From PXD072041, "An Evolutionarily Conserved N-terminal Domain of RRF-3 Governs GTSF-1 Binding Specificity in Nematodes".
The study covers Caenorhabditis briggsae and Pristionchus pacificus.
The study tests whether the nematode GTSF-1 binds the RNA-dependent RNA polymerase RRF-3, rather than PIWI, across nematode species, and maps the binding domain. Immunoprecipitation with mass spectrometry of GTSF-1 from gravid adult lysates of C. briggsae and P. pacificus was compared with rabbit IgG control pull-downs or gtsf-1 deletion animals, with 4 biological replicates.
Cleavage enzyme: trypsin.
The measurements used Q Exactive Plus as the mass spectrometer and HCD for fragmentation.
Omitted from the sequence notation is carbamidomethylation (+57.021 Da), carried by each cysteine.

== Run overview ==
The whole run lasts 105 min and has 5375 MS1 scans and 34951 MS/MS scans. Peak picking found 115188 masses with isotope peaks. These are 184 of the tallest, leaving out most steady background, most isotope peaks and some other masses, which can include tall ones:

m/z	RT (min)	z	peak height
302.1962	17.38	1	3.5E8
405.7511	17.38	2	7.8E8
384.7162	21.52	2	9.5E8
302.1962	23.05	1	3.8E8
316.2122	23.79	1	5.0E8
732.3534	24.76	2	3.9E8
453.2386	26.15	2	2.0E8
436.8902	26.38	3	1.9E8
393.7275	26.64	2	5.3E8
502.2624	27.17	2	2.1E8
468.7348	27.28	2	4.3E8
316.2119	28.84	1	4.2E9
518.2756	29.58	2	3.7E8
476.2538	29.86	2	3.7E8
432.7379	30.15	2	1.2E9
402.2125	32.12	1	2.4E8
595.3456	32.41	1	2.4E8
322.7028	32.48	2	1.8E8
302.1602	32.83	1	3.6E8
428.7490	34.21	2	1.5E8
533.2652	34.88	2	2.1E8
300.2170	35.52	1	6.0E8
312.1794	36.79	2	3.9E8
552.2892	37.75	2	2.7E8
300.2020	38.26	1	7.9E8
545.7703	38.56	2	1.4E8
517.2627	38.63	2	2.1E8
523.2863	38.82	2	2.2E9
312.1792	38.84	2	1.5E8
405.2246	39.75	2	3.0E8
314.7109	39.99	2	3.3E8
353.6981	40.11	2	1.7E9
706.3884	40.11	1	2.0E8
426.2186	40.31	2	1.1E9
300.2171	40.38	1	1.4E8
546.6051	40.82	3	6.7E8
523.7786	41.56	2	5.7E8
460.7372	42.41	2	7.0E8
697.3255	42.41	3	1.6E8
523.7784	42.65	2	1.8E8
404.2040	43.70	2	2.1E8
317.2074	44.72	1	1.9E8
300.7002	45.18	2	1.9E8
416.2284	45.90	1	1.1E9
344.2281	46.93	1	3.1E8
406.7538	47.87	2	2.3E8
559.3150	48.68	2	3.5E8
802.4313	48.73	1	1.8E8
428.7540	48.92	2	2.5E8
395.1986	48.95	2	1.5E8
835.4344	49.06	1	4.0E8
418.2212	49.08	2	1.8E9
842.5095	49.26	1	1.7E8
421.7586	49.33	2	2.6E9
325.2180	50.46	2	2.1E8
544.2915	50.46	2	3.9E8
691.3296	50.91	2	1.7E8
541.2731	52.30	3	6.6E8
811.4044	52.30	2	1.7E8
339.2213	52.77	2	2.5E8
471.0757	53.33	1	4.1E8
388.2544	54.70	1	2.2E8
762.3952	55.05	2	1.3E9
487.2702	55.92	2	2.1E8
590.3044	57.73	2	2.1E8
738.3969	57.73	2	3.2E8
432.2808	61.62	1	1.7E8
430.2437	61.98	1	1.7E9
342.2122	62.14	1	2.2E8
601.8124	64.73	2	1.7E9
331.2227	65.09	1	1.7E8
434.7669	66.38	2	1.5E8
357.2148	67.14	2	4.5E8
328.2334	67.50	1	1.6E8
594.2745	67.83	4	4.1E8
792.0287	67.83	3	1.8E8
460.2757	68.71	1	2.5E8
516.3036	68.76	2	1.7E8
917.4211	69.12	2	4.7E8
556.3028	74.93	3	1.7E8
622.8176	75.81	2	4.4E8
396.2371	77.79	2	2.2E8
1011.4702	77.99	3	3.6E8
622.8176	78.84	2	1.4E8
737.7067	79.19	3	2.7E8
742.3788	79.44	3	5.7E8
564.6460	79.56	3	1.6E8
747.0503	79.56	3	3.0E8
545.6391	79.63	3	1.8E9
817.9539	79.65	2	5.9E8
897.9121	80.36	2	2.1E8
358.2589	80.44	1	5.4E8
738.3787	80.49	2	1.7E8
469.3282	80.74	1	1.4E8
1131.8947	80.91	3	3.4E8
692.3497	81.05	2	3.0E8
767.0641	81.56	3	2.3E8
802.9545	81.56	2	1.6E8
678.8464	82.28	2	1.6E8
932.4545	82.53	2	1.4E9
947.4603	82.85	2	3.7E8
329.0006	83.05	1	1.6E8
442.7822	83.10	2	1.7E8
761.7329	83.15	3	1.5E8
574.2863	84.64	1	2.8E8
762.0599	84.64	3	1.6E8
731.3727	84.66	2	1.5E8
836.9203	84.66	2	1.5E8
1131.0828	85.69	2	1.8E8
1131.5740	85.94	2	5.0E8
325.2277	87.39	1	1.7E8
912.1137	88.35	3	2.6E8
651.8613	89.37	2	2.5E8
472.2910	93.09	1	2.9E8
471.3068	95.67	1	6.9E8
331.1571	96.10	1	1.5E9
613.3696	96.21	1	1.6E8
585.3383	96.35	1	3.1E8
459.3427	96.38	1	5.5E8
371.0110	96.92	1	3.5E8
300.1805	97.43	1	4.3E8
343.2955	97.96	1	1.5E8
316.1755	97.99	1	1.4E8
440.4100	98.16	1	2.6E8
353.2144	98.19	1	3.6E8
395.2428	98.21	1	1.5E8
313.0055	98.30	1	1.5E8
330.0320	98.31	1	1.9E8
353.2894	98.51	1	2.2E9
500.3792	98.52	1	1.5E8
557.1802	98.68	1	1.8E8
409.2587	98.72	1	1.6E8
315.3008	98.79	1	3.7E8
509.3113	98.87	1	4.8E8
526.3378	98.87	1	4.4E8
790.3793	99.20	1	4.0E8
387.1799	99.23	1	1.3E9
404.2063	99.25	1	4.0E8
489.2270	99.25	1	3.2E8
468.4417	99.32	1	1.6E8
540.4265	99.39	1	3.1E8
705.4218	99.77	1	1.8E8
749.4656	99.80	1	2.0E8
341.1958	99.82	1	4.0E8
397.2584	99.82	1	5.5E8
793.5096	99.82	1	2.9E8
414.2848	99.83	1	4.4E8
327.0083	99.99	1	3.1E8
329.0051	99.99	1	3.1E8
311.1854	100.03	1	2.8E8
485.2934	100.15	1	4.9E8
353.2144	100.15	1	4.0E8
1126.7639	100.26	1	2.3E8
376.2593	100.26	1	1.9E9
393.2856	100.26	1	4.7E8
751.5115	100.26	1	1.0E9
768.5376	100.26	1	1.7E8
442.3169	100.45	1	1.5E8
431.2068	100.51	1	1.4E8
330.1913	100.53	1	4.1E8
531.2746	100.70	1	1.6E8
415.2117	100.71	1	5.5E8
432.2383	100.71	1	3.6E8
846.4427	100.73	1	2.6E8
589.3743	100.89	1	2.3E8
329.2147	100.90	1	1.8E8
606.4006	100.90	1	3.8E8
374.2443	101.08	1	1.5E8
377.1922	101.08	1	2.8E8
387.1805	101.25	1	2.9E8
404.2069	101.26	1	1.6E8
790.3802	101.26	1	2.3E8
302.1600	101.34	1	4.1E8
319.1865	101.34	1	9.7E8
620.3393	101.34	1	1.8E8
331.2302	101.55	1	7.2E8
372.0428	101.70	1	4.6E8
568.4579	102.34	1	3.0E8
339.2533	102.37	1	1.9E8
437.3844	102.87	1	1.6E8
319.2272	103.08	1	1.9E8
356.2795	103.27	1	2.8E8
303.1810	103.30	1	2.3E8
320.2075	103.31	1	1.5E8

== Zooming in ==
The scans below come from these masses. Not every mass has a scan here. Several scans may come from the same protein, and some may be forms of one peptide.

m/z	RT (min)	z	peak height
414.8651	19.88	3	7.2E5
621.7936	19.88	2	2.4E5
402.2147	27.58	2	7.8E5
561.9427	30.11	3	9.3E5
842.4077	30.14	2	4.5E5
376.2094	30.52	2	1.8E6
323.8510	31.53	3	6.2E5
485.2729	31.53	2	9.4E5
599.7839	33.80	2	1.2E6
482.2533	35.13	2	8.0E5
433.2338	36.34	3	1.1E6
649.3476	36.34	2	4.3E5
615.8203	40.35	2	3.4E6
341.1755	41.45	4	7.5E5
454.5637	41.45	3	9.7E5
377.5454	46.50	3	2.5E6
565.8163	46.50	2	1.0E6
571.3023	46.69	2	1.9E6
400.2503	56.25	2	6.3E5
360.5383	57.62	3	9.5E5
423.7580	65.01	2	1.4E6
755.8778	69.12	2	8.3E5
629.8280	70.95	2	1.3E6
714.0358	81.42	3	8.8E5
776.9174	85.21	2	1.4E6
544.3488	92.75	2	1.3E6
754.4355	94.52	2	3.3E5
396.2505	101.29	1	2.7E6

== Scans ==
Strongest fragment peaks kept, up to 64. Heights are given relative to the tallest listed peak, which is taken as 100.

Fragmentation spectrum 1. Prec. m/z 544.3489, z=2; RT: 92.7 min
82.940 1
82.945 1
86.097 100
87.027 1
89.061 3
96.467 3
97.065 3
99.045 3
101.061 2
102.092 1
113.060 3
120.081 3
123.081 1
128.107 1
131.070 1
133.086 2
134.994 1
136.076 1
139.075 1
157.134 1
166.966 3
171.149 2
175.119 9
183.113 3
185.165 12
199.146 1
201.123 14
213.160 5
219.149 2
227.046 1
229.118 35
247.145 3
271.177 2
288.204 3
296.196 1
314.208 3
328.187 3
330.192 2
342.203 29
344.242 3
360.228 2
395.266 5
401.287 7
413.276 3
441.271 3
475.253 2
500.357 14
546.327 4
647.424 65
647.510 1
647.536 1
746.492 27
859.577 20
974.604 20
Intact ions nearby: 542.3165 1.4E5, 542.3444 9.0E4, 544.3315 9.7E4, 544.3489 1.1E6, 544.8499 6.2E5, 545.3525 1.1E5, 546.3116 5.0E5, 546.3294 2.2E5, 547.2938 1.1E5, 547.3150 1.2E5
ID: IDLVFVLIR, 99%
From: 26S proteasome non-ATPase regulatory subunit 6 (WBGene00101294, A0A2A6BYG3, Pristionchus pacificus)
Peak assignments: imm(L/I) at 86.097; y5+ at 647.424; b2+ at 229.118; b3+ at 342.203; y6+ at 746.492; y7+ at 859.577; y8+ at 974.604; y4+ at 500.357; a2+ at 201.123; int. LV-CO at 185.165; y1+ at 175.119; y3+ at 401.287; int. LV at 213.160; y2+ at 288.204; a4+ at 413.276; int. DLV at 328.187; int. VF at 247.145; a3+ at 314.208; imm(F) at 120.081; b4+ at 441.271; int. LVF at 360.228; y2-NH3+ at 271.177; int. VF-CO at 219.149; int. DLVF at 475.253

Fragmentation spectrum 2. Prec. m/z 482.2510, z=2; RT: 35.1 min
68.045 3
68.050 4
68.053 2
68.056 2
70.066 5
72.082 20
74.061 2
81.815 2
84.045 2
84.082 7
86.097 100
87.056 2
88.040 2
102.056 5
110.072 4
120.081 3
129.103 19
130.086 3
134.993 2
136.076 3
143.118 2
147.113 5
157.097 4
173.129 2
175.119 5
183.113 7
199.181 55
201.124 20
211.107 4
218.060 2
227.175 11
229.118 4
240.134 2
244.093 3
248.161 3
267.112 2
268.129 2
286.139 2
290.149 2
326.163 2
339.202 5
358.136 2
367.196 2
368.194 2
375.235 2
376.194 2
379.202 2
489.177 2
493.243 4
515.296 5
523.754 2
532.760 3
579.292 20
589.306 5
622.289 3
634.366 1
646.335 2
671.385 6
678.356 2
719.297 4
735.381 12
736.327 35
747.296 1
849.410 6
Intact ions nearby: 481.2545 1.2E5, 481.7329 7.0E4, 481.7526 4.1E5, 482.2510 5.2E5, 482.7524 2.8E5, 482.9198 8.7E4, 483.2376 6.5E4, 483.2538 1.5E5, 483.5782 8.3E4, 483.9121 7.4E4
ID: LINENMTK via the M+1 peak, 90%
From: 26S proteasome non-ATPase regulatory subunit 6 (WBGene00101294, A0A2A6BYG3, Pristionchus pacificus)
Peak assignments: imm(L/I) at 86.097; a2+ at 199.181; y6+ at 736.327; y1-H2O+ at 129.103; b2+ at 227.175; imm(K-NH3) at 84.082; y7+ at 849.410; y1+ at 147.113; imm(E) at 102.056; y4+ at 493.243; y6-NH3+ at 719.297; int. NE at 244.093; y1-NH3+ at 130.086; y2+ at 248.161; y5+ at 622.289; int. NEN at 358.136; int. NENM at 489.177; y3+ at 379.202; imm(E-H2O) at 84.045; imm(T) at 74.061; imm(N) at 87.056

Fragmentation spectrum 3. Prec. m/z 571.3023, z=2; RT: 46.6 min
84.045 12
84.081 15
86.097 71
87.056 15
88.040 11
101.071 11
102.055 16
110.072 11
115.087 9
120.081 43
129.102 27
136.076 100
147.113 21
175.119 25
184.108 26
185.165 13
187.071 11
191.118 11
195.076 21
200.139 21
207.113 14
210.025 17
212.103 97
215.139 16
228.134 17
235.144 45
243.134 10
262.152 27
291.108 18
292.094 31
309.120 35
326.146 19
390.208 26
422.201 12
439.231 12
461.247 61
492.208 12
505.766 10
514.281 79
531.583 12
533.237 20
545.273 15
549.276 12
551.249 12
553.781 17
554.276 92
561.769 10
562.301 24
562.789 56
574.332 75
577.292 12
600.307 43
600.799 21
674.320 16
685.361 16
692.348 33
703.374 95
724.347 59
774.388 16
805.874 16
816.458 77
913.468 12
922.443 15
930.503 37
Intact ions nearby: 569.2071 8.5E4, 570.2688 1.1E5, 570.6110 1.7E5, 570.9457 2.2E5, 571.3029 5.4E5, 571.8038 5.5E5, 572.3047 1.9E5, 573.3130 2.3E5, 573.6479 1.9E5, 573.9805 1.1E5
ID: NPNLELAQSR, 99%
From: 26S proteasome non-ATPase regulatory subunit 6 (WBGene00101294, A0A2A6BYG3, Pristionchus pacificus)
Peak assignments: b2+ at 212.103; y6+ at 703.374; y9++ at 514.281; y7+ at 816.458; y5+ at 574.332; imm(L/I) at 86.097; y4+ at 461.247; parent-NH3++ at 562.789; y8+ at 930.503; b3-NH3+ at 309.120; y2+ at 262.152; a2+ at 184.108; y3+ at 390.208; y1+ at 175.119; parent-H2O++ at 562.301; b2-NH3+ at 195.076; int. NL-CO at 200.139; b3+ at 326.146; int. NL at 228.134; int. LE-CO at 215.139; imm(E) at 102.055; y6-H2O+ at 685.361; a1+ at 87.056; imm(E-H2O) at 84.045; b4+ at 439.231; b4-NH3+ at 422.201; y8-NH3+ at 913.468; b5-NH3+ at 551.249; imm(Q) at 101.071; int. LE at 243.134; y9-NH3++ at 505.766

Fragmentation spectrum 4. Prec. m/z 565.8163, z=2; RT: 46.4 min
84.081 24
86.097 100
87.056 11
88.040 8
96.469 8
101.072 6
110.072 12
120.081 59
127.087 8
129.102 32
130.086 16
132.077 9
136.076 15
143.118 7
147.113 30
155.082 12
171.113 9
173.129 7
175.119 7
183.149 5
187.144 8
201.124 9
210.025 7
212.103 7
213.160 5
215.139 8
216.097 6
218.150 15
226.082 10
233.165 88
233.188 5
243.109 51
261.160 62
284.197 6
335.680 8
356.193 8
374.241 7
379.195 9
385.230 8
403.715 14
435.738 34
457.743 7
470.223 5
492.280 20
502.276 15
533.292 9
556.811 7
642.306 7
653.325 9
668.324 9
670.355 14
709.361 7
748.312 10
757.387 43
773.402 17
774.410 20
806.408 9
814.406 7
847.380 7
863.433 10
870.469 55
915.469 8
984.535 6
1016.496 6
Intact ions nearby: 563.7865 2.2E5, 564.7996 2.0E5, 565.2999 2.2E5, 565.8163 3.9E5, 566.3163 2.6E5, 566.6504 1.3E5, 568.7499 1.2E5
ID: FLLSHSEVAK, 99%
From: 26S proteasome non-ATPase regulatory subunit 6 (WBGene00101294, A0A2A6BYG3, Pristionchus pacificus)
Peak assignments: imm(L/I) at 86.097; a2+ at 233.165; b2+ at 261.160; imm(F) at 120.081; y8+ at 870.469; y7+ at 757.387; y8++ at 435.738; y1-H2O+ at 129.102; y1+ at 147.113; imm(K-NH3) at 84.081; y9++ at 492.280; y1-NH3+ at 130.086; y2+ at 218.150; y6+ at 670.355; imm(H) at 110.072; y7++ at 379.195; int. VA at 171.113; y6-NH3+ at 653.325; y2-NH3+ at 201.124; y5+ at 533.292; y6++ at 335.680; b7+ at 814.406; parent-H2O++ at 556.811; b3+ at 374.241; int. VA-CO at 143.118

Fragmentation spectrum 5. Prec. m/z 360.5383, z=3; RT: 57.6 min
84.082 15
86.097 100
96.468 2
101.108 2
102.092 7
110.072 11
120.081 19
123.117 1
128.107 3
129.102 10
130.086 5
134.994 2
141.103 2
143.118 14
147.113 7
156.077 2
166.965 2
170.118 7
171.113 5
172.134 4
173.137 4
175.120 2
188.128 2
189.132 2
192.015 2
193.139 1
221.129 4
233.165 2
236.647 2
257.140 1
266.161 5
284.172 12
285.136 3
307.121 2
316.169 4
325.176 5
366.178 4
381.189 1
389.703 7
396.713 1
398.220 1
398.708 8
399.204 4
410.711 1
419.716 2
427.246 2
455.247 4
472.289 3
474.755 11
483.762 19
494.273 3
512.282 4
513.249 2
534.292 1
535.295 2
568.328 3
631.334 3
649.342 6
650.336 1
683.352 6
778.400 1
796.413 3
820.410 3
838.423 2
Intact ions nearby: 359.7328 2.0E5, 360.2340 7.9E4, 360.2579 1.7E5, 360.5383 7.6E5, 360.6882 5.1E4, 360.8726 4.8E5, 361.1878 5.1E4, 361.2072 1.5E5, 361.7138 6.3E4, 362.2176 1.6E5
ID: LGLFHLDHK, 99%
From: 26S proteasome non-ATPase regulatory subunit 6 (WBGene00101294, A0A2A6BYG3, Pristionchus pacificus)
Peak assignments: imm(L/I) at 86.097; y8++ at 483.762; imm(F) at 120.081; imm(K-NH3) at 84.082; a2+ at 143.118; y2+ at 284.172; imm(H) at 110.072; y8-H2O++ at 474.755; y1-H2O+ at 129.102; y6++ at 398.708; y1+ at 147.113; y6-H2O++ at 389.703; y5+ at 649.342; y5++ at 325.176; y2-H2O+ at 266.161; b2+ at 171.113; y1-NH3+ at 130.086; y7++ at 455.247; y5-H2O++ at 316.169; int. HLD at 366.178; y4+ at 512.282; y6+ at 796.413; y5-H2O+ at 631.334; y4-H2O+ at 494.273; int. FH at 285.136; b5+ at 568.328; imm(K) at 101.108; int. FHLD at 513.249; int. FH-CO at 257.140; int. LFH at 398.220; y3-H2O+ at 381.189; y6-H2O+ at 778.400

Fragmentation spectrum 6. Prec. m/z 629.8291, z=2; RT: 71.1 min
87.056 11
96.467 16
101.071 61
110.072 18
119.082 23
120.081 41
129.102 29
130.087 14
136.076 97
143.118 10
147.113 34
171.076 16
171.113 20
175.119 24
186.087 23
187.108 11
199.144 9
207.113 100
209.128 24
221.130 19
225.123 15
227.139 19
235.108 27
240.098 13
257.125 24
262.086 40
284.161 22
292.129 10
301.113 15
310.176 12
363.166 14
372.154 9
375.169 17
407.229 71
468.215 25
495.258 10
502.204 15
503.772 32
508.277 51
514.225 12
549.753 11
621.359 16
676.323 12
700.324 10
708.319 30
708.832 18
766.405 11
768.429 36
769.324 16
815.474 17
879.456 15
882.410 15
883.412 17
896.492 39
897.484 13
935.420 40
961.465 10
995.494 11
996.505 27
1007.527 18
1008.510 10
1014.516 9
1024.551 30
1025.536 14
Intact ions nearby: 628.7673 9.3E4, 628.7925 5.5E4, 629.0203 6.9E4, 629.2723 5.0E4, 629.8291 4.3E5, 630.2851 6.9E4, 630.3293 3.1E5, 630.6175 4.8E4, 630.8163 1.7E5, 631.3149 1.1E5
ID: AYQQFLTPYK, 99%
From: 26S proteasome non-ATPase regulatory subunit 6 (WBGene00101294, A0A2A6BYG3, Pristionchus pacificus)
Peak assignments: a2+ at 207.113; imm(Y) at 136.076; y3+ at 407.229; imm(Q) at 101.071; y4+ at 508.277; imm(F) at 120.081; y7+ at 896.492; y6+ at 768.429; y1+ at 147.113; y8-H2O++ at 503.772; y8+ at 1024.551; y1-H2O+ at 129.102; b2+ at 235.108; int. QQ at 257.125; y8-NH3+ at 1007.527; y5+ at 621.359; y7-NH3+ at 879.456; y1-NH3+ at 130.087; b3+ at 363.166; y2+ at 310.176; int. YQ at 292.129

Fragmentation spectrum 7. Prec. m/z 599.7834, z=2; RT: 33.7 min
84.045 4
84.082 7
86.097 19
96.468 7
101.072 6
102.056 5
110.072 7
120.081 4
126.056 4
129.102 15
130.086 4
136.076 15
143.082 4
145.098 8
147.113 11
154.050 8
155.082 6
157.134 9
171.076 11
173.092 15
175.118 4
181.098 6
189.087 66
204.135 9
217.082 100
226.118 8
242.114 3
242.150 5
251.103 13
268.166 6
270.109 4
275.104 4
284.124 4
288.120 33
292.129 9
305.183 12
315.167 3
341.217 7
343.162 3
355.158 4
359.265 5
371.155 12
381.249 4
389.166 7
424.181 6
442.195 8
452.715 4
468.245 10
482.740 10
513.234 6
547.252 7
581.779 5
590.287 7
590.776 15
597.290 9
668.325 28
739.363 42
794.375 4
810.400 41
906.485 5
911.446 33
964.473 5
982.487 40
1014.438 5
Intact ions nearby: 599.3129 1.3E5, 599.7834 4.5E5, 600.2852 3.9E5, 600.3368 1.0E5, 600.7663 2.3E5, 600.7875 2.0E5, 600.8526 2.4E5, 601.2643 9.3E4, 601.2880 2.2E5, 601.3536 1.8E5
ID: SEATAAAEYTGK, 99%
From: Phosphoenolpyruvate carboxykinase [GTP] (WBGene00092128, A0A2A6BQ43, Pristionchus pacificus)
Peak assignments: b2+ at 217.082; a2+ at 189.087; y7+ at 739.363; y8+ at 810.400; y10+ at 982.487; b3+ at 288.120; y9+ at 911.446; y6+ at 668.325; y1-H2O+ at 129.102; imm(Y) at 136.076; int. AT at 173.092; parent-H2O++ at 590.776; y3+ at 305.183; b4-H2O+ at 371.155; y1+ at 147.113; y4+ at 468.245; y10-H2O++ at 482.740; y2+ at 204.135; y5+ at 597.290; b5-H2O+ at 442.195; int. AT-CO at 145.098; b4+ at 389.166; imm(K-NH3) at 84.082; b6-H2O+ at 513.234; int. AT-H2O at 155.082; imm(E) at 102.056; y10-H2O+ at 964.473; imm(E-H2O) at 84.045; int. AA at 143.082; b3-H2O+ at 270.109; y1-NH3+ at 130.086; int. AAAE at 343.162; int. ATAA at 315.167

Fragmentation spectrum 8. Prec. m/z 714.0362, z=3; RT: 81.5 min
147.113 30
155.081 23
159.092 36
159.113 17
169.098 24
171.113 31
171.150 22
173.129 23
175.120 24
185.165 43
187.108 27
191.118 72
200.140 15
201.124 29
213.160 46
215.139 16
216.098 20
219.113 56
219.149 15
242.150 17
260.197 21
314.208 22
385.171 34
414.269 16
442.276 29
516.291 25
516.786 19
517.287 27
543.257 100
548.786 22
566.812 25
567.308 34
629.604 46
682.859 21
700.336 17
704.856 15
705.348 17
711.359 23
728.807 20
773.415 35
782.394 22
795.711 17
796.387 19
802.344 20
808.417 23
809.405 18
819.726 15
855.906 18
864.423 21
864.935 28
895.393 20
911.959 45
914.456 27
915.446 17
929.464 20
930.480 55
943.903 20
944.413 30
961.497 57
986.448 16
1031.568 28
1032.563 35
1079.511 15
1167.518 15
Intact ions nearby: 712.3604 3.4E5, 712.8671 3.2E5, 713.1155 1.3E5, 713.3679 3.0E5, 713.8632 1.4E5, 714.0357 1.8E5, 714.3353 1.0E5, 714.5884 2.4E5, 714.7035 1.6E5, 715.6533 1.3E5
ID: AFVDTELHSLIATGQLHCK, 45%
From: 26S proteasome non-ATPase regulatory subunit 6 (WBGene00101294, A0A2A6BYG3, Pristionchus pacificus), if the peptide is right
Peak assignments: a2+ at 191.118; y17++ at 961.497; b2+ at 219.113; y16++ at 911.959; y1+ at 147.113; y8+ at 914.456; y12++ at 682.859

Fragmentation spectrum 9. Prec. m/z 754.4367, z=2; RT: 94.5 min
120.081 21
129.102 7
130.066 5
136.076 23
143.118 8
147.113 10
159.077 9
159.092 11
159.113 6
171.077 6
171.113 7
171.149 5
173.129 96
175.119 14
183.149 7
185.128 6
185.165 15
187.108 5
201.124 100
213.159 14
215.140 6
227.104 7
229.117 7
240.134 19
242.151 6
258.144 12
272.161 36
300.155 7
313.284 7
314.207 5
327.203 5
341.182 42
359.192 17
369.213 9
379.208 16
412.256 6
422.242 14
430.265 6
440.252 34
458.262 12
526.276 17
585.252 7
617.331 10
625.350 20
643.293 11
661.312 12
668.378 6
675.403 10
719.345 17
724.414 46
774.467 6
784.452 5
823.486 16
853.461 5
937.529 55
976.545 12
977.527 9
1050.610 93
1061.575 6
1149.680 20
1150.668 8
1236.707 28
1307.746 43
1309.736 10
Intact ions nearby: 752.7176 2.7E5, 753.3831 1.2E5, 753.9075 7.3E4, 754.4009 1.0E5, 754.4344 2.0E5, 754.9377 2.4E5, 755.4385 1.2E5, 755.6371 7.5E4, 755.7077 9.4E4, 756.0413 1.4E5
ID: TVASVINVVVFGFR, 99%
From: G protein-coupled receptor (WBGene00115306, A0A2A6BJ45, Pristionchus pacificus)
Peak assignments: b2+ at 201.124; a2+ at 173.129; y9+ at 1050.610; y8+ at 937.529; y6+ at 724.414; y12+ at 1307.746; b4-H2O+ at 341.182; b3+ at 272.161; b5-H2O+ at 440.252; y11+ at 1236.707; imm(F) at 120.081; y5+ at 625.350; y10+ at 1149.680; int. VAS-H2O at 240.134; y4+ at 526.276; b4+ at 359.192; y7+ at 823.486; y3+ at 379.208; int. VI-CO at 185.165; y1+ at 175.119; int. VI at 213.159; b5+ at 458.262; int. VAS at 258.144; int. AS at 159.077; int. VA-CO at 143.118; int. VA at 171.113; a5+ at 430.265; int. SV-CO at 159.113; int. NVVV at 412.256; b8+ at 784.452; int. VIN at 327.203; int. SV at 187.108

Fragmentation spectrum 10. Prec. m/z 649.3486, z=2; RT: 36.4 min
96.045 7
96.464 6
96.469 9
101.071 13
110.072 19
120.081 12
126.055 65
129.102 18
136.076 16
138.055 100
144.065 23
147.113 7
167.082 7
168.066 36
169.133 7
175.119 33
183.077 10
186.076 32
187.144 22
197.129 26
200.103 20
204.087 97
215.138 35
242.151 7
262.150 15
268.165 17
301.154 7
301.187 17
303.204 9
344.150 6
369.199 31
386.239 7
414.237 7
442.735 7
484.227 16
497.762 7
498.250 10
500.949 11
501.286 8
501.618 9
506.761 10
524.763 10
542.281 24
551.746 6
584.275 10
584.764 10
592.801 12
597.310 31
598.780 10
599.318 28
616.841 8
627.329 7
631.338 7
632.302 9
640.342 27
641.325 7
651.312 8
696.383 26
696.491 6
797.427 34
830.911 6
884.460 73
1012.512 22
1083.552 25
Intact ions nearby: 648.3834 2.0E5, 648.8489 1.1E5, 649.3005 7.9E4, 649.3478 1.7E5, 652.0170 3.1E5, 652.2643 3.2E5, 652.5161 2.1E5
ID: LTAQSTVIDGHR, 99%
From: G protein-coupled receptor (WBGene00115306, A0A2A6BJ45, Pristionchus pacificus)
Peak assignments: y8+ at 884.460; b2+ at 215.138; y7+ at 797.427; y1+ at 175.119; y3+ at 369.199; y5+ at 597.310; parent-H2O++ at 640.342; y6+ at 696.383; b2-H2O+ at 197.129; y10+ at 1083.552; y10++ at 542.281; y9+ at 1012.512; a2+ at 187.144; int. AQ at 200.103; imm(H) at 110.072; b3-H2O+ at 268.165; y4+ at 484.227; imm(Q) at 101.071; y11++ at 592.801; y9++ at 506.761; y9-NH3++ at 498.250; a4+ at 386.239; y9-H2O++ at 497.762; y8++ at 442.735; b4+ at 414.237

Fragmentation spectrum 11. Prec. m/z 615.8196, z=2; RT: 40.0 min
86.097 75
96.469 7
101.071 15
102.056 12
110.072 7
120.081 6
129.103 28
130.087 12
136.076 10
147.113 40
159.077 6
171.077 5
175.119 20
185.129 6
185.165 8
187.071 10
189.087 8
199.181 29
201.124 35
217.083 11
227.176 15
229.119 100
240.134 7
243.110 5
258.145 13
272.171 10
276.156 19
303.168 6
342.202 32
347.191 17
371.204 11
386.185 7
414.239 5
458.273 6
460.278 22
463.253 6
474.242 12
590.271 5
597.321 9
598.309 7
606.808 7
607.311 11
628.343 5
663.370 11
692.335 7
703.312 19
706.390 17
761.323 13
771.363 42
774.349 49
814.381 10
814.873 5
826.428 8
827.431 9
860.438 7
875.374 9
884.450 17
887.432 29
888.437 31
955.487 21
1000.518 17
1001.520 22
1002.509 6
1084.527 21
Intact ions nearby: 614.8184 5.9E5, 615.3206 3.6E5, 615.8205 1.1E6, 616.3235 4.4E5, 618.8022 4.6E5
ID: RVDGVEDIAEK, 99%
From: Phosphoenolpyruvate carboxykinase [GTP] (WBGene00092128, A0A2A6BQ43, Pristionchus pacificus)
Peak assignments: imm(L/I) at 86.097; b7+ at 771.363; y1+ at 147.113; y1-H2O+ at 129.103; y4+ at 460.278; b9+ at 955.487; b10+ at 1084.527; y2+ at 276.156; b8+ at 884.450; y3+ at 347.191; y2-H2O+ at 258.145; y1-NH3+ at 130.087; imm(E) at 102.056; parent-NH3++ at 607.311; b3+ at 371.204; b7++ at 386.185; y8+ at 860.438

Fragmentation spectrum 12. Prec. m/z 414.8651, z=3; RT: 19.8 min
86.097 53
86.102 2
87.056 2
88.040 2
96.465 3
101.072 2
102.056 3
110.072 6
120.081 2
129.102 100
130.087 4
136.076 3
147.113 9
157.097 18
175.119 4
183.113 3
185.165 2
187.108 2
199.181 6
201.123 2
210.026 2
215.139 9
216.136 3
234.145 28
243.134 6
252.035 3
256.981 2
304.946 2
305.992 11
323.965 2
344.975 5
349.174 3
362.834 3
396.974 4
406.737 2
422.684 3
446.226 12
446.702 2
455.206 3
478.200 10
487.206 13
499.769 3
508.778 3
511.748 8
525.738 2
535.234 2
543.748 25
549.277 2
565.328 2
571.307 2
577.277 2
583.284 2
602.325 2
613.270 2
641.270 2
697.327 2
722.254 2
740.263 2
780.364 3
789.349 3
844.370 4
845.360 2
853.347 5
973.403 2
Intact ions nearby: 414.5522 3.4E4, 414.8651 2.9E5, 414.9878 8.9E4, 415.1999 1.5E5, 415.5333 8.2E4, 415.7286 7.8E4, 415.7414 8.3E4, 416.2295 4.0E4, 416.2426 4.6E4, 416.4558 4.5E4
ID: GVIEM(ox)NHPDSK, 99%
From: 26S proteasome non-ATPase regulatory subunit 6 (WBGene00101294, A0A2A6BYG3, Pristionchus pacificus)
Peak assignments: a2+ at 129.102; imm(L/I) at 86.097; y2+ at 234.145; y9++ at 543.748; b2+ at 157.097; y8++ at 487.206; y4+ at 446.226; y8-H2O++ at 478.200; int. IE-CO at 215.139; y1+ at 147.113; y9-CH4SO++ at 511.748; int. IE at 243.134; imm(H) at 110.072; y1-NH3+ at 130.087; y7+ at 844.370; y9+++ at 362.834; y7++ at 422.684; imm(E) at 102.056; y2-H2O+ at 216.136; y7-CH4SO+ at 780.364; y8-CH4SO++ at 455.206; y3+ at 349.174; y6+ at 697.327; y5+ at 583.284; y9-NH3++ at 535.234; y8+ at 973.403; imm(N) at 87.056; imm(D) at 88.040

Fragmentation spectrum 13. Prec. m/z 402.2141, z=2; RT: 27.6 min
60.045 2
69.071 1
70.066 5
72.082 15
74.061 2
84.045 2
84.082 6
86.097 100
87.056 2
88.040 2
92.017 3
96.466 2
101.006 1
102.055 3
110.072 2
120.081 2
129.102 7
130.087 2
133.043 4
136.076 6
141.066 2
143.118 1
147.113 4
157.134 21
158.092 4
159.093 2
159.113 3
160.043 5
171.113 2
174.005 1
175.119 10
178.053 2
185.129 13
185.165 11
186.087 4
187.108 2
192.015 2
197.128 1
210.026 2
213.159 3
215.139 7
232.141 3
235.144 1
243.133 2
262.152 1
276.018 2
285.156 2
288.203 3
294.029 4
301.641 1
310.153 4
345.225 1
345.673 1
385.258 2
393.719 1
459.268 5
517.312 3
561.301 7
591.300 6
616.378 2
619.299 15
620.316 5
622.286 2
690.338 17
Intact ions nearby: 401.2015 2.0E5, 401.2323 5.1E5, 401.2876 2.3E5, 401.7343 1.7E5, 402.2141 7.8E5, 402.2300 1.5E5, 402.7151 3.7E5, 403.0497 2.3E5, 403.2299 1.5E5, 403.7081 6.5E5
ID: IACNIGR, 99%
From: Phosphoenolpyruvate carboxykinase [GTP] (WBGene00092128, A0A2A6BQ43, Pristionchus pacificus)
Peak assignments: imm(L/I) at 86.097; a2+ at 157.134; y6+ at 690.338; y5+ at 619.299; b2+ at 185.129; y1+ at 175.119; y4+ at 459.268; y1-NH3+ at 158.092; y5++ at 310.153; imm(C(cam)) at 133.043; y2+ at 232.141; int. IG at 171.113; imm(N) at 87.056; int. NIG at 285.156; int. IG-CO at 143.118; y6++ at 345.673; y5-NH3++ at 301.641; y3+ at 345.225

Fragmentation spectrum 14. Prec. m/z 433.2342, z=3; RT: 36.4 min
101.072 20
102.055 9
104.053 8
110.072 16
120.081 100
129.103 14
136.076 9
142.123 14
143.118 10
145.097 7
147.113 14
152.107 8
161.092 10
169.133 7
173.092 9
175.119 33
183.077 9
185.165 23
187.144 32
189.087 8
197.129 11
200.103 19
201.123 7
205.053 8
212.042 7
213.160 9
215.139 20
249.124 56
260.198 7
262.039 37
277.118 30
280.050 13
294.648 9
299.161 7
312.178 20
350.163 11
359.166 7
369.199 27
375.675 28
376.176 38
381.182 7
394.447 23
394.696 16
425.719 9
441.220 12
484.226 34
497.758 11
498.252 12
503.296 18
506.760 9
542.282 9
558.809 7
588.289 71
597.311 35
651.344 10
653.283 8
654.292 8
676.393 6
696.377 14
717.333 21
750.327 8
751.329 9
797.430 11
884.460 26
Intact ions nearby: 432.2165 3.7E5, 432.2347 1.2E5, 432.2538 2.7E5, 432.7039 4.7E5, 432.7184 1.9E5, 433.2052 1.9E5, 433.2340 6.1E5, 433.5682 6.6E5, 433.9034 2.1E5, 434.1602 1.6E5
Same neutral mass as scan 10, at another charge and at about the same time. Recurring here: scan 10's y3+, y4+, y5+, y6+, y7+, y8+, y9++ and y10++.
ID: LTAQSTVIDGHR, 99%
From: G protein-coupled receptor (WBGene00115306, A0A2A6BJ45, Pristionchus pacificus)
Peak assignments: y5+ at 597.311; y4+ at 484.226; y1+ at 175.119; a2+ at 187.144; y3+ at 369.199; y8+ at 884.460; b2+ at 215.139; imm(Q) at 101.072; y2+ at 312.178; imm(H) at 110.072; y6+ at 696.377; y9-NH3++ at 498.252; y9-H2O++ at 497.758; b2-H2O+ at 197.129; y7+ at 797.430; y9++ at 506.760; y10++ at 542.282; y5++ at 299.161

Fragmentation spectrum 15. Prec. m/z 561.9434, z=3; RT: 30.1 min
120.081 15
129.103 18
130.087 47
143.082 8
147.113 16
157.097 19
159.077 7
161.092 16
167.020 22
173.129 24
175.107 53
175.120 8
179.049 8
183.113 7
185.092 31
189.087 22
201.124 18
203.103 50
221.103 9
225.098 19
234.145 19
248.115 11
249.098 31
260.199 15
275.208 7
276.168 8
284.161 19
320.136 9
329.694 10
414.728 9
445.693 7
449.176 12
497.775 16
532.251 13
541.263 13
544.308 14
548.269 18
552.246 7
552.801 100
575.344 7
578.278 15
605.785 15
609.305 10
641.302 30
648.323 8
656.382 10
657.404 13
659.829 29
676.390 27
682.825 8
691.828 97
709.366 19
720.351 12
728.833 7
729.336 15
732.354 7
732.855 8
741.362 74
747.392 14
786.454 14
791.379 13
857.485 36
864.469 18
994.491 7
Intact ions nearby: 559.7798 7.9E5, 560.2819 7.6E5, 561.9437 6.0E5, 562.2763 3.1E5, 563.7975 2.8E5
ID: TTVTADTNEKEM(ox)ISK, 99%
From: 26S proteasome non-ATPase regulatory subunit 6 (WBGene00101294, A0A2A6BYG3, Pristionchus pacificus)
Peak assignments: y12++ at 691.828; y13++ at 741.362; a2+ at 175.107; b2+ at 203.103; y1-NH3+ at 130.087; b2-H2O+ at 185.092; y11++ at 641.302; y12-CH4SO++ at 659.829; b3-H2O+ at 284.161; y2+ at 234.145; y13-CH4SO++ at 709.366; y9++ at 548.269; y1-H2O+ at 129.103; y1+ at 147.113; y10++ at 605.785; y11-CH4SO++ at 609.305; y12-H2O++ at 682.825; y13-NH3++ at 732.855; y8+ at 994.491; y13-H2O++ at 732.354

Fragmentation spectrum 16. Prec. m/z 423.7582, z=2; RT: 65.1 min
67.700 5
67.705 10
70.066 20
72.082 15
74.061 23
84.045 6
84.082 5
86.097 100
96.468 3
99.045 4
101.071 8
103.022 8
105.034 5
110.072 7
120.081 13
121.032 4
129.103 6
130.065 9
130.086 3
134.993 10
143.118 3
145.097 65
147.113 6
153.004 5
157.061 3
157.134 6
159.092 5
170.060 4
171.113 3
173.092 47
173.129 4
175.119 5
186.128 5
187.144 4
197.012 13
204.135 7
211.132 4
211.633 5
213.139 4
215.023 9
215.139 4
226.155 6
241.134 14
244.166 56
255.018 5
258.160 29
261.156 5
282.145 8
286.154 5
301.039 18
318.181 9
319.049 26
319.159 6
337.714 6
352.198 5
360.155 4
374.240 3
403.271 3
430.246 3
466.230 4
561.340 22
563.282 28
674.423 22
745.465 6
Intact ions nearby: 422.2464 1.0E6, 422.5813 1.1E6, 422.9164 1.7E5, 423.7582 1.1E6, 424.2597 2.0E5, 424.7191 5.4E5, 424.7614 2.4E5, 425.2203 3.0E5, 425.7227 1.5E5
ID: TAIGFIPK, 98%
From: Phosphoenolpyruvate carboxykinase [GTP] (WBGene00092128, A0A2A6BQ43, Pristionchus pacificus)
Peak assignments: imm(L/I) at 86.097; a2+ at 145.097; y2+ at 244.166; b2+ at 173.092; a1+ at 74.061; y6+ at 674.423; y5+ at 561.340; imm(P) at 70.066; imm(F) at 120.081; int. IGF at 318.181; y1-H2O+ at 129.103; y7+ at 745.465; y6++ at 337.714; y1+ at 147.113; y2-H2O+ at 226.155; imm(K-NH3) at 84.082; int. IG at 171.113; y1-NH3+ at 130.086; int. IG-CO at 143.118

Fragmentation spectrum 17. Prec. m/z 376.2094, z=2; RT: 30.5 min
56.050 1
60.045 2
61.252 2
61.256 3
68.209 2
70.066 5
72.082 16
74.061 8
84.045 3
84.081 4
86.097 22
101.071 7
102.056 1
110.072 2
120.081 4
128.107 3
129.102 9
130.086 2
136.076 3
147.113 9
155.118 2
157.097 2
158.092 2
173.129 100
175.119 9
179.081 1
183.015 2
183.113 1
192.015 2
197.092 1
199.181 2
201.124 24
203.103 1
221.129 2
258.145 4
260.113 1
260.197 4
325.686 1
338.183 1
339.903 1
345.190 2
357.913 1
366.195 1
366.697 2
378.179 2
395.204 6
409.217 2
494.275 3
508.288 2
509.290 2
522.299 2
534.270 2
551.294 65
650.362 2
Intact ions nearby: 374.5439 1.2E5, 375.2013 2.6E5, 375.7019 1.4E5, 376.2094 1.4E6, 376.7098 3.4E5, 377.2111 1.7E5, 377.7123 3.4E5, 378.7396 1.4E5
ID: TVGVGYR, 99%
From: 26S proteasome non-ATPase regulatory subunit 6 (WBGene00101294, A0A2A6BYG3, Pristionchus pacificus)
Peak assignments: a2+ at 173.129; y5+ at 551.294; b2+ at 201.124; imm(V) at 72.082; int. VG-CO at 129.102; y1+ at 175.119; a1+ at 74.061; y3+ at 395.204; b3+ at 258.145; imm(Y) at 136.076; y4+ at 494.275; y1-NH3+ at 158.092; int. VG at 157.097; y6+ at 650.362; y5-NH3+ at 534.270; y3-NH3+ at 378.179; y6++ at 325.686; y2+ at 338.183; b2-H2O+ at 183.113

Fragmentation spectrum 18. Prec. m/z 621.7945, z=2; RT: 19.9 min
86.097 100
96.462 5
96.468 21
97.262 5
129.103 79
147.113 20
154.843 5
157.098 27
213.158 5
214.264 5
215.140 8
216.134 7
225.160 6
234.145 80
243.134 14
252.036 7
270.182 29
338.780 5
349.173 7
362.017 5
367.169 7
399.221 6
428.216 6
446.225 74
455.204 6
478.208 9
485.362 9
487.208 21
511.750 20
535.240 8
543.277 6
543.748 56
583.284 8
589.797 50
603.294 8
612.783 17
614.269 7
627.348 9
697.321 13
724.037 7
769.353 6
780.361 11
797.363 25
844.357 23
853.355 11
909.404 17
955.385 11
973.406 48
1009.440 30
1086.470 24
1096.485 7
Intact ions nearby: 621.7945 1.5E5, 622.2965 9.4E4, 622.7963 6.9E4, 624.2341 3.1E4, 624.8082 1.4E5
Same neutral mass as scan 12, in a different charge state and at about the same time. Shared peaks include scan 12's y3+, y4+, y5+, y6+, y7+, y8+, y8++ and y9++.
ID: GVIEM(ox)NHPDSK, 99%
From: 26S proteasome non-ATPase regulatory subunit 6 (WBGene00101294, A0A2A6BYG3, Pristionchus pacificus)
Peak assignments: imm(L/I) at 86.097; y2+ at 234.145; a2+ at 129.103; y4+ at 446.225; y9++ at 543.748; parent-CH4SO++ at 589.797; y8+ at 973.406; b9+ at 1009.440; b3+ at 270.182; b2+ at 157.098; b7+ at 797.363; y7+ at 844.357; y8++ at 487.208; y9-CH4SO++ at 511.750; y1+ at 147.113; y8-CH4SO+ at 909.404; parent-H2O++ at 612.783; int. IE at 243.134; y6+ at 697.321; y7-CH4SO+ at 780.361; y8-H2O+ at 955.385; y5+ at 583.284; y9-NH3++ at 535.240; int. IE-CO at 215.140; y2-H2O+ at 216.134; b10+ at 1096.485; y3+ at 349.173; y8-CH4SO++ at 455.204; b4+ at 399.221; y4-H2O+ at 428.216; int. VI at 213.158

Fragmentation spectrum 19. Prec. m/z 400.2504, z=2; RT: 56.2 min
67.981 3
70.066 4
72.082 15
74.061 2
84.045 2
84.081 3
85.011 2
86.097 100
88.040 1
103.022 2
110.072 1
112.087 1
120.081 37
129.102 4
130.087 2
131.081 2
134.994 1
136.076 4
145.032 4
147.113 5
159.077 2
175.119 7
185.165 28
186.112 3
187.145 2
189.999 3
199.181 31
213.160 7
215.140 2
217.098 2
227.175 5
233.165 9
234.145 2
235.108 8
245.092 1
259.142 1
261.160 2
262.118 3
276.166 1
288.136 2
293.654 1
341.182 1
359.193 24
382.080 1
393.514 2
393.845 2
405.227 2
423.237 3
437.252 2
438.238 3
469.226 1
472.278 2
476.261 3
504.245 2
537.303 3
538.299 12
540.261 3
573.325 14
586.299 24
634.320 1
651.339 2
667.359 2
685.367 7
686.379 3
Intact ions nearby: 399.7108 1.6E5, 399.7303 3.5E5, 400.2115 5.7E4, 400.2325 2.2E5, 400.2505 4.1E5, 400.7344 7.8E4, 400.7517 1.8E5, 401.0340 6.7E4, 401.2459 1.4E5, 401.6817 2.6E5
ID: LITLPDK, 35%
From: G protein-coupled receptor (WBGene00115306, A0A2A6BJ45, Pristionchus pacificus), if the peptide is right
Peak assignments: imm(L/I) at 86.097; a2+ at 199.181; y3+ at 359.193; y5+ at 573.325; b2+ at 227.175; y1+ at 147.113; y1-H2O+ at 129.102; imm(P) at 70.066; imm(K-NH3) at 84.081; imm(T) at 74.061; int. IT at 215.140; y4+ at 472.278; int. IT-CO at 187.145; y1-NH3+ at 130.087; y3-H2O+ at 341.182; imm(D) at 88.040

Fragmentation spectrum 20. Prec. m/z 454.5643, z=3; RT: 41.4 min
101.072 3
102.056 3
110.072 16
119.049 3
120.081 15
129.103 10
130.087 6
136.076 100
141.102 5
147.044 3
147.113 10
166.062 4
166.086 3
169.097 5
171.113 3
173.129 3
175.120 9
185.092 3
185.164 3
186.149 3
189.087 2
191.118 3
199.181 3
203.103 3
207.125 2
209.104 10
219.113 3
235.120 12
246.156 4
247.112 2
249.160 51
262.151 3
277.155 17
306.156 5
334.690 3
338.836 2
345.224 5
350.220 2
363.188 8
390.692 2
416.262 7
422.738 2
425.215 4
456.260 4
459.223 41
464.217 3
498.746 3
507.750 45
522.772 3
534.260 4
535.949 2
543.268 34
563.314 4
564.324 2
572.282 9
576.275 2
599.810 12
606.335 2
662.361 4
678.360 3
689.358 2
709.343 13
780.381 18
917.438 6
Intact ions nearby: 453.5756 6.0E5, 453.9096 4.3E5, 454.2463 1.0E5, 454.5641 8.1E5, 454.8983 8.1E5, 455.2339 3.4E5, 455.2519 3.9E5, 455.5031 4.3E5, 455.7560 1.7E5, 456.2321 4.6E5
ID: YLAPHAHFYSR, 99%
From: 26S proteasome non-ATPase regulatory subunit 6 (WBGene00101294, A0A2A6BYG3, Pristionchus pacificus)
Peak assignments: imm(Y) at 136.076; a2+ at 249.160; y8++ at 507.750; y7++ at 459.223; y9++ at 543.268; y6+ at 780.381; b2+ at 277.155; imm(H) at 110.072; imm(F) at 120.081; y5+ at 709.343; y10++ at 599.810; int. PH at 235.120; int. HA at 209.104; y1+ at 175.120; y4+ at 572.282; y7+ at 917.438; int. AP-CO at 141.102; int. APH at 306.156; int. AP at 169.097; y3+ at 425.215; y9-H2O++ at 534.260; y8-H2O++ at 498.746; y2+ at 262.151; int. PH-CO at 207.125; y8+++ at 338.836; y6++ at 390.692

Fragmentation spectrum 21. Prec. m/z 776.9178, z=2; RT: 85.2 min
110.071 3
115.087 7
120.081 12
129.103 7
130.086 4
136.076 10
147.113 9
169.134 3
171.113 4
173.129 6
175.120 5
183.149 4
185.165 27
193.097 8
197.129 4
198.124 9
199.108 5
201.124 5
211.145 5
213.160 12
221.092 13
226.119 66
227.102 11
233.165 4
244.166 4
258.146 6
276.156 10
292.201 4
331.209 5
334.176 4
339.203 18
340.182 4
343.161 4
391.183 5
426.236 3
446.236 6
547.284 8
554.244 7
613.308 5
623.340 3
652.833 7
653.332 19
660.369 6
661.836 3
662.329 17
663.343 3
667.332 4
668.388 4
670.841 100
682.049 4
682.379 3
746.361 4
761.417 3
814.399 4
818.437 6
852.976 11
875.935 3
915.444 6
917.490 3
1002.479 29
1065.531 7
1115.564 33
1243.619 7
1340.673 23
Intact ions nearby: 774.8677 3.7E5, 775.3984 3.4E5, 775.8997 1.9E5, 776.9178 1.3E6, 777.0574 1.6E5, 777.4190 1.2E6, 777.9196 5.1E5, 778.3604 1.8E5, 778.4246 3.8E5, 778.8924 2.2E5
ID: IVPQISTFLYDEK, 99%
From: G protein-coupled receptor (WBGene00115306, A0A2A6BJ45, Pristionchus pacificus)
Peak assignments: y11++ at 670.841; int. PQ at 226.119; y9+ at 1115.564; y8+ at 1002.479; a2+ at 185.165; y11+ at 1340.673; int. PQI at 339.203; y11-NH3++ at 662.329; b2+ at 213.160; imm(F) at 120.081; y2+ at 276.156; imm(Y) at 136.076; y1+ at 147.113; int. PQ-CO at 198.124; y1-H2O+ at 129.103; y4+ at 554.244; y10+ at 1243.619; int. IS-CO at 173.129; y2-H2O+ at 258.146; y7+ at 915.444; y3+ at 391.183; y10-H2O++ at 613.308; int. IS at 201.124; int. VP at 197.129; y5+ at 667.332; y6+ at 814.399; y1-NH3+ at 130.086; b3-H2O+ at 292.201; int. PQIS at 426.236; y11-H2O++ at 661.836; int. VP-CO at 169.134

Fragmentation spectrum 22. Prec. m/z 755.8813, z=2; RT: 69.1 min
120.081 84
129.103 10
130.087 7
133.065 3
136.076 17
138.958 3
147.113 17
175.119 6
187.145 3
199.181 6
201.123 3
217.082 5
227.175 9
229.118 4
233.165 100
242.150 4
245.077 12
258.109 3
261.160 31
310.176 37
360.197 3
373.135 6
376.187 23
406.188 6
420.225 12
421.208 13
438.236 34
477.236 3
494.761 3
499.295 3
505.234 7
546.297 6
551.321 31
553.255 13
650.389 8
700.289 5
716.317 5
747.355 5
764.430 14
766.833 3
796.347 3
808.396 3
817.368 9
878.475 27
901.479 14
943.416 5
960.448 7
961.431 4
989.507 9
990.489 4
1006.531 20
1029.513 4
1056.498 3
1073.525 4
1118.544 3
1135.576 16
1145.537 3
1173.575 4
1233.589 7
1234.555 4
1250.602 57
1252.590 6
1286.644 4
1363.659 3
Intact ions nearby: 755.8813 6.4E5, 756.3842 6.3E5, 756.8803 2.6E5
ID: FLDEQNNVIQYK, 99%
From: G protein-coupled receptor (WBGene00115306, A0A2A6BJ45, Pristionchus pacificus)
Peak assignments: a2+ at 233.165; imm(F) at 120.081; y10+ at 1250.602; y2+ at 310.176; y3+ at 438.236; y4+ at 551.321; b2+ at 261.160; y7+ at 878.475; b3+ at 376.187; y8+ at 1006.531; y1+ at 147.113; imm(Y) at 136.076; y9+ at 1135.576; y6+ at 764.430; y3-NH3+ at 421.208; int. DE at 245.077; y3-H2O+ at 420.225; y1-H2O+ at 129.103; y8-NH3+ at 989.507; y5+ at 650.389; b8+ at 960.448; b4+ at 505.234; y1-NH3+ at 130.087; int. DEQ at 373.135; int. DE-CO at 217.082; b8-NH3+ at 943.416; int. LD at 229.118; int. IQ at 242.150; b9+ at 1073.525; int. LD-CO at 201.123; b9-NH3+ at 1056.498; y9-NH3+ at 1118.544; int. EQ at 258.109; a4+ at 477.236

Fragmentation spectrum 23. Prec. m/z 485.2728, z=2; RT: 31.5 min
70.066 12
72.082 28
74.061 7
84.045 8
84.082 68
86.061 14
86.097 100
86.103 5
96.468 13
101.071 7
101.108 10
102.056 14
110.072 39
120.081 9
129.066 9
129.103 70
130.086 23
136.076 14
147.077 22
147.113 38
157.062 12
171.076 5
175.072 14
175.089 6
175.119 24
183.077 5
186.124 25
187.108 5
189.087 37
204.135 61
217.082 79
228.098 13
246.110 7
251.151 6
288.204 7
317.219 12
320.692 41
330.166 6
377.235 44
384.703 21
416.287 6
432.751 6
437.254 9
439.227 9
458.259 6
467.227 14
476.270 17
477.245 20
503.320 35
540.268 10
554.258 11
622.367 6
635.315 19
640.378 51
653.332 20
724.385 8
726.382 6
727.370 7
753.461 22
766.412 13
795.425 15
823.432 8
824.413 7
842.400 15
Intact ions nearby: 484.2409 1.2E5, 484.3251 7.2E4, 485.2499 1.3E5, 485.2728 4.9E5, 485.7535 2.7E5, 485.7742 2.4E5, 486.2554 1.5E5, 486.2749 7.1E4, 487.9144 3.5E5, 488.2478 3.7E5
ID: SEIHSVIGK, 99%
From: Cytochrome P450 (WBGene00283737, A0A2A6CJ81, Pristionchus pacificus)
Peak assignments: imm(L/I) at 86.097; b2+ at 217.082; y1-H2O+ at 129.103; imm(K-NH3) at 84.082; y2+ at 204.135; y6+ at 640.378; y7++ at 377.235; y6++ at 320.692; imm(H) at 110.072; y1+ at 147.113; a2+ at 189.087; y5+ at 503.320; imm(V) at 72.082; y2-H2O+ at 186.124; y1-NH3+ at 130.086; y7+ at 753.461; b6+ at 653.332; b6-H2O+ at 635.315; parent-H2O++ at 476.270; b4+ at 467.227; imm(E) at 102.056; b7+ at 766.412; y3+ at 317.219; b5+ at 554.258; imm(K) at 101.108; a4+ at 439.227; int. IHSV at 437.254; imm(E-H2O) at 84.045; b8+ at 823.432; y6-H2O+ at 622.367; b3+ at 330.166; int. IH at 251.151; y4+ at 416.287; y8-H2O++ at 432.751; y2-NH3+ at 187.108

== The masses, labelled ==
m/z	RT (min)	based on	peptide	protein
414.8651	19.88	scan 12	GVIEM(ox)NHPDSK	26S proteasome non-ATPase regulatory subunit 6 (A0A2A6BYG3)
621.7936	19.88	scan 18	GVIEM(ox)NHPDSK	26S proteasome non-ATPase regulatory subunit 6 (A0A2A6BYG3)
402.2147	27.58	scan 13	IACNIGR	Phosphoenolpyruvate carboxykinase [GTP] (A0A2A6BQ43)
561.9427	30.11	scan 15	TTVTADTNEKEM(ox)ISK	26S proteasome non-ATPase regulatory subunit 6 (A0A2A6BYG3)
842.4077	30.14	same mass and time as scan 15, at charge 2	TTVTADTNEKEM(ox)ISK	26S proteasome non-ATPase regulatory subunit 6 (A0A2A6BYG3)
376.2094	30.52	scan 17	TVGVGYR	26S proteasome non-ATPase regulatory subunit 6 (A0A2A6BYG3)
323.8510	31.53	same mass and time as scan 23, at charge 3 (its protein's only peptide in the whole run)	SEIHSVIGK	Cytochrome P450 (A0A2A6CJ81) (rests on one peptide)
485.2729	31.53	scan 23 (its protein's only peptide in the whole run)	SEIHSVIGK	Cytochrome P450 (A0A2A6CJ81) (rests on one peptide)
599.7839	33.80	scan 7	SEATAAAEYTGK	Phosphoenolpyruvate carboxykinase [GTP] (A0A2A6BQ43)
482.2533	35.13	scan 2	LINENMTK via the M+1 peak	26S proteasome non-ATPase regulatory subunit 6 (A0A2A6BYG3)
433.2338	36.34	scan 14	LTAQSTVIDGHR	G protein-coupled receptor (A0A2A6BJ45)
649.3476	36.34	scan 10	LTAQSTVIDGHR	G protein-coupled receptor (A0A2A6BJ45)
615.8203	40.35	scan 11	RVDGVEDIAEK	Phosphoenolpyruvate carboxykinase [GTP] (A0A2A6BQ43)
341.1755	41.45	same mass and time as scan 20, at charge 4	YLAPHAHFYSR	26S proteasome non-ATPase regulatory subunit 6 (A0A2A6BYG3)
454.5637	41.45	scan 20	YLAPHAHFYSR	26S proteasome non-ATPase regulatory subunit 6 (A0A2A6BYG3)
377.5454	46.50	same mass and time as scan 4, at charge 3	FLLSHSEVAK	26S proteasome non-ATPase regulatory subunit 6 (A0A2A6BYG3)
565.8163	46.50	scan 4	FLLSHSEVAK	26S proteasome non-ATPase regulatory subunit 6 (A0A2A6BYG3)
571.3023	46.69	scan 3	NPNLELAQSR	26S proteasome non-ATPase regulatory subunit 6 (A0A2A6BYG3)
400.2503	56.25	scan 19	LITLPDK (only a guess)	G protein-coupled receptor (A0A2A6BJ45), if the peptide is right
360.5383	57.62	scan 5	LGLFHLDHK	26S proteasome non-ATPase regulatory subunit 6 (A0A2A6BYG3)
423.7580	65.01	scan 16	TAIGFIPK	Phosphoenolpyruvate carboxykinase [GTP] (A0A2A6BQ43)
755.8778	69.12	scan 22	FLDEQNNVIQYK	G protein-coupled receptor (A0A2A6BJ45)
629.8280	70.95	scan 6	AYQQFLTPYK	26S proteasome non-ATPase regulatory subunit 6 (A0A2A6BYG3)
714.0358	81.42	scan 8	AFVDTELHSLIATGQLHCK (only a guess)	26S proteasome non-ATPase regulatory subunit 6 (A0A2A6BYG3), if the peptide is right
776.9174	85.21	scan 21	IVPQISTFLYDEK	G protein-coupled receptor (A0A2A6BJ45)
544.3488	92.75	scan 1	IDLVFVLIR	26S proteasome non-ATPase regulatory subunit 6 (A0A2A6BYG3)
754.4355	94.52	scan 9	TVASVINVVVFGFR	G protein-coupled receptor (A0A2A6BJ45)
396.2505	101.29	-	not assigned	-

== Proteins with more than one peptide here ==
- Scans 1, 2, 3, 4, 5, 6, 12, 15, 17, 18 and 20: 10 peptides of 26S proteasome non-ATPase regulatory subunit 6 (WBGene00101294, A0A2A6BYG3, Pristionchus pacificus). These scans cover residues 879-913, 1013-1045, 1176-1186, 1192-1201 and 1241-1251 of its 1278 residues. Scan 8 may belong here too.
- Scans 7, 11, 13 and 16: 4 peptides of Phosphoenolpyruvate carboxykinase [GTP] (WBGene00092128, A0A2A6BQ43, Pristionchus pacificus). These scans cover residues 267-273, 490-501 and 570-588 of its 650 residues.
- Scans 9, 10, 14, 21 and 22: 4 peptides of G protein-coupled receptor (WBGene00115306, A0A2A6BJ45, Pristionchus pacificus). These scans cover residues 488-501, 691-702, 709-721 and 734-745 of its 812 residues. Scan 19 may belong here too.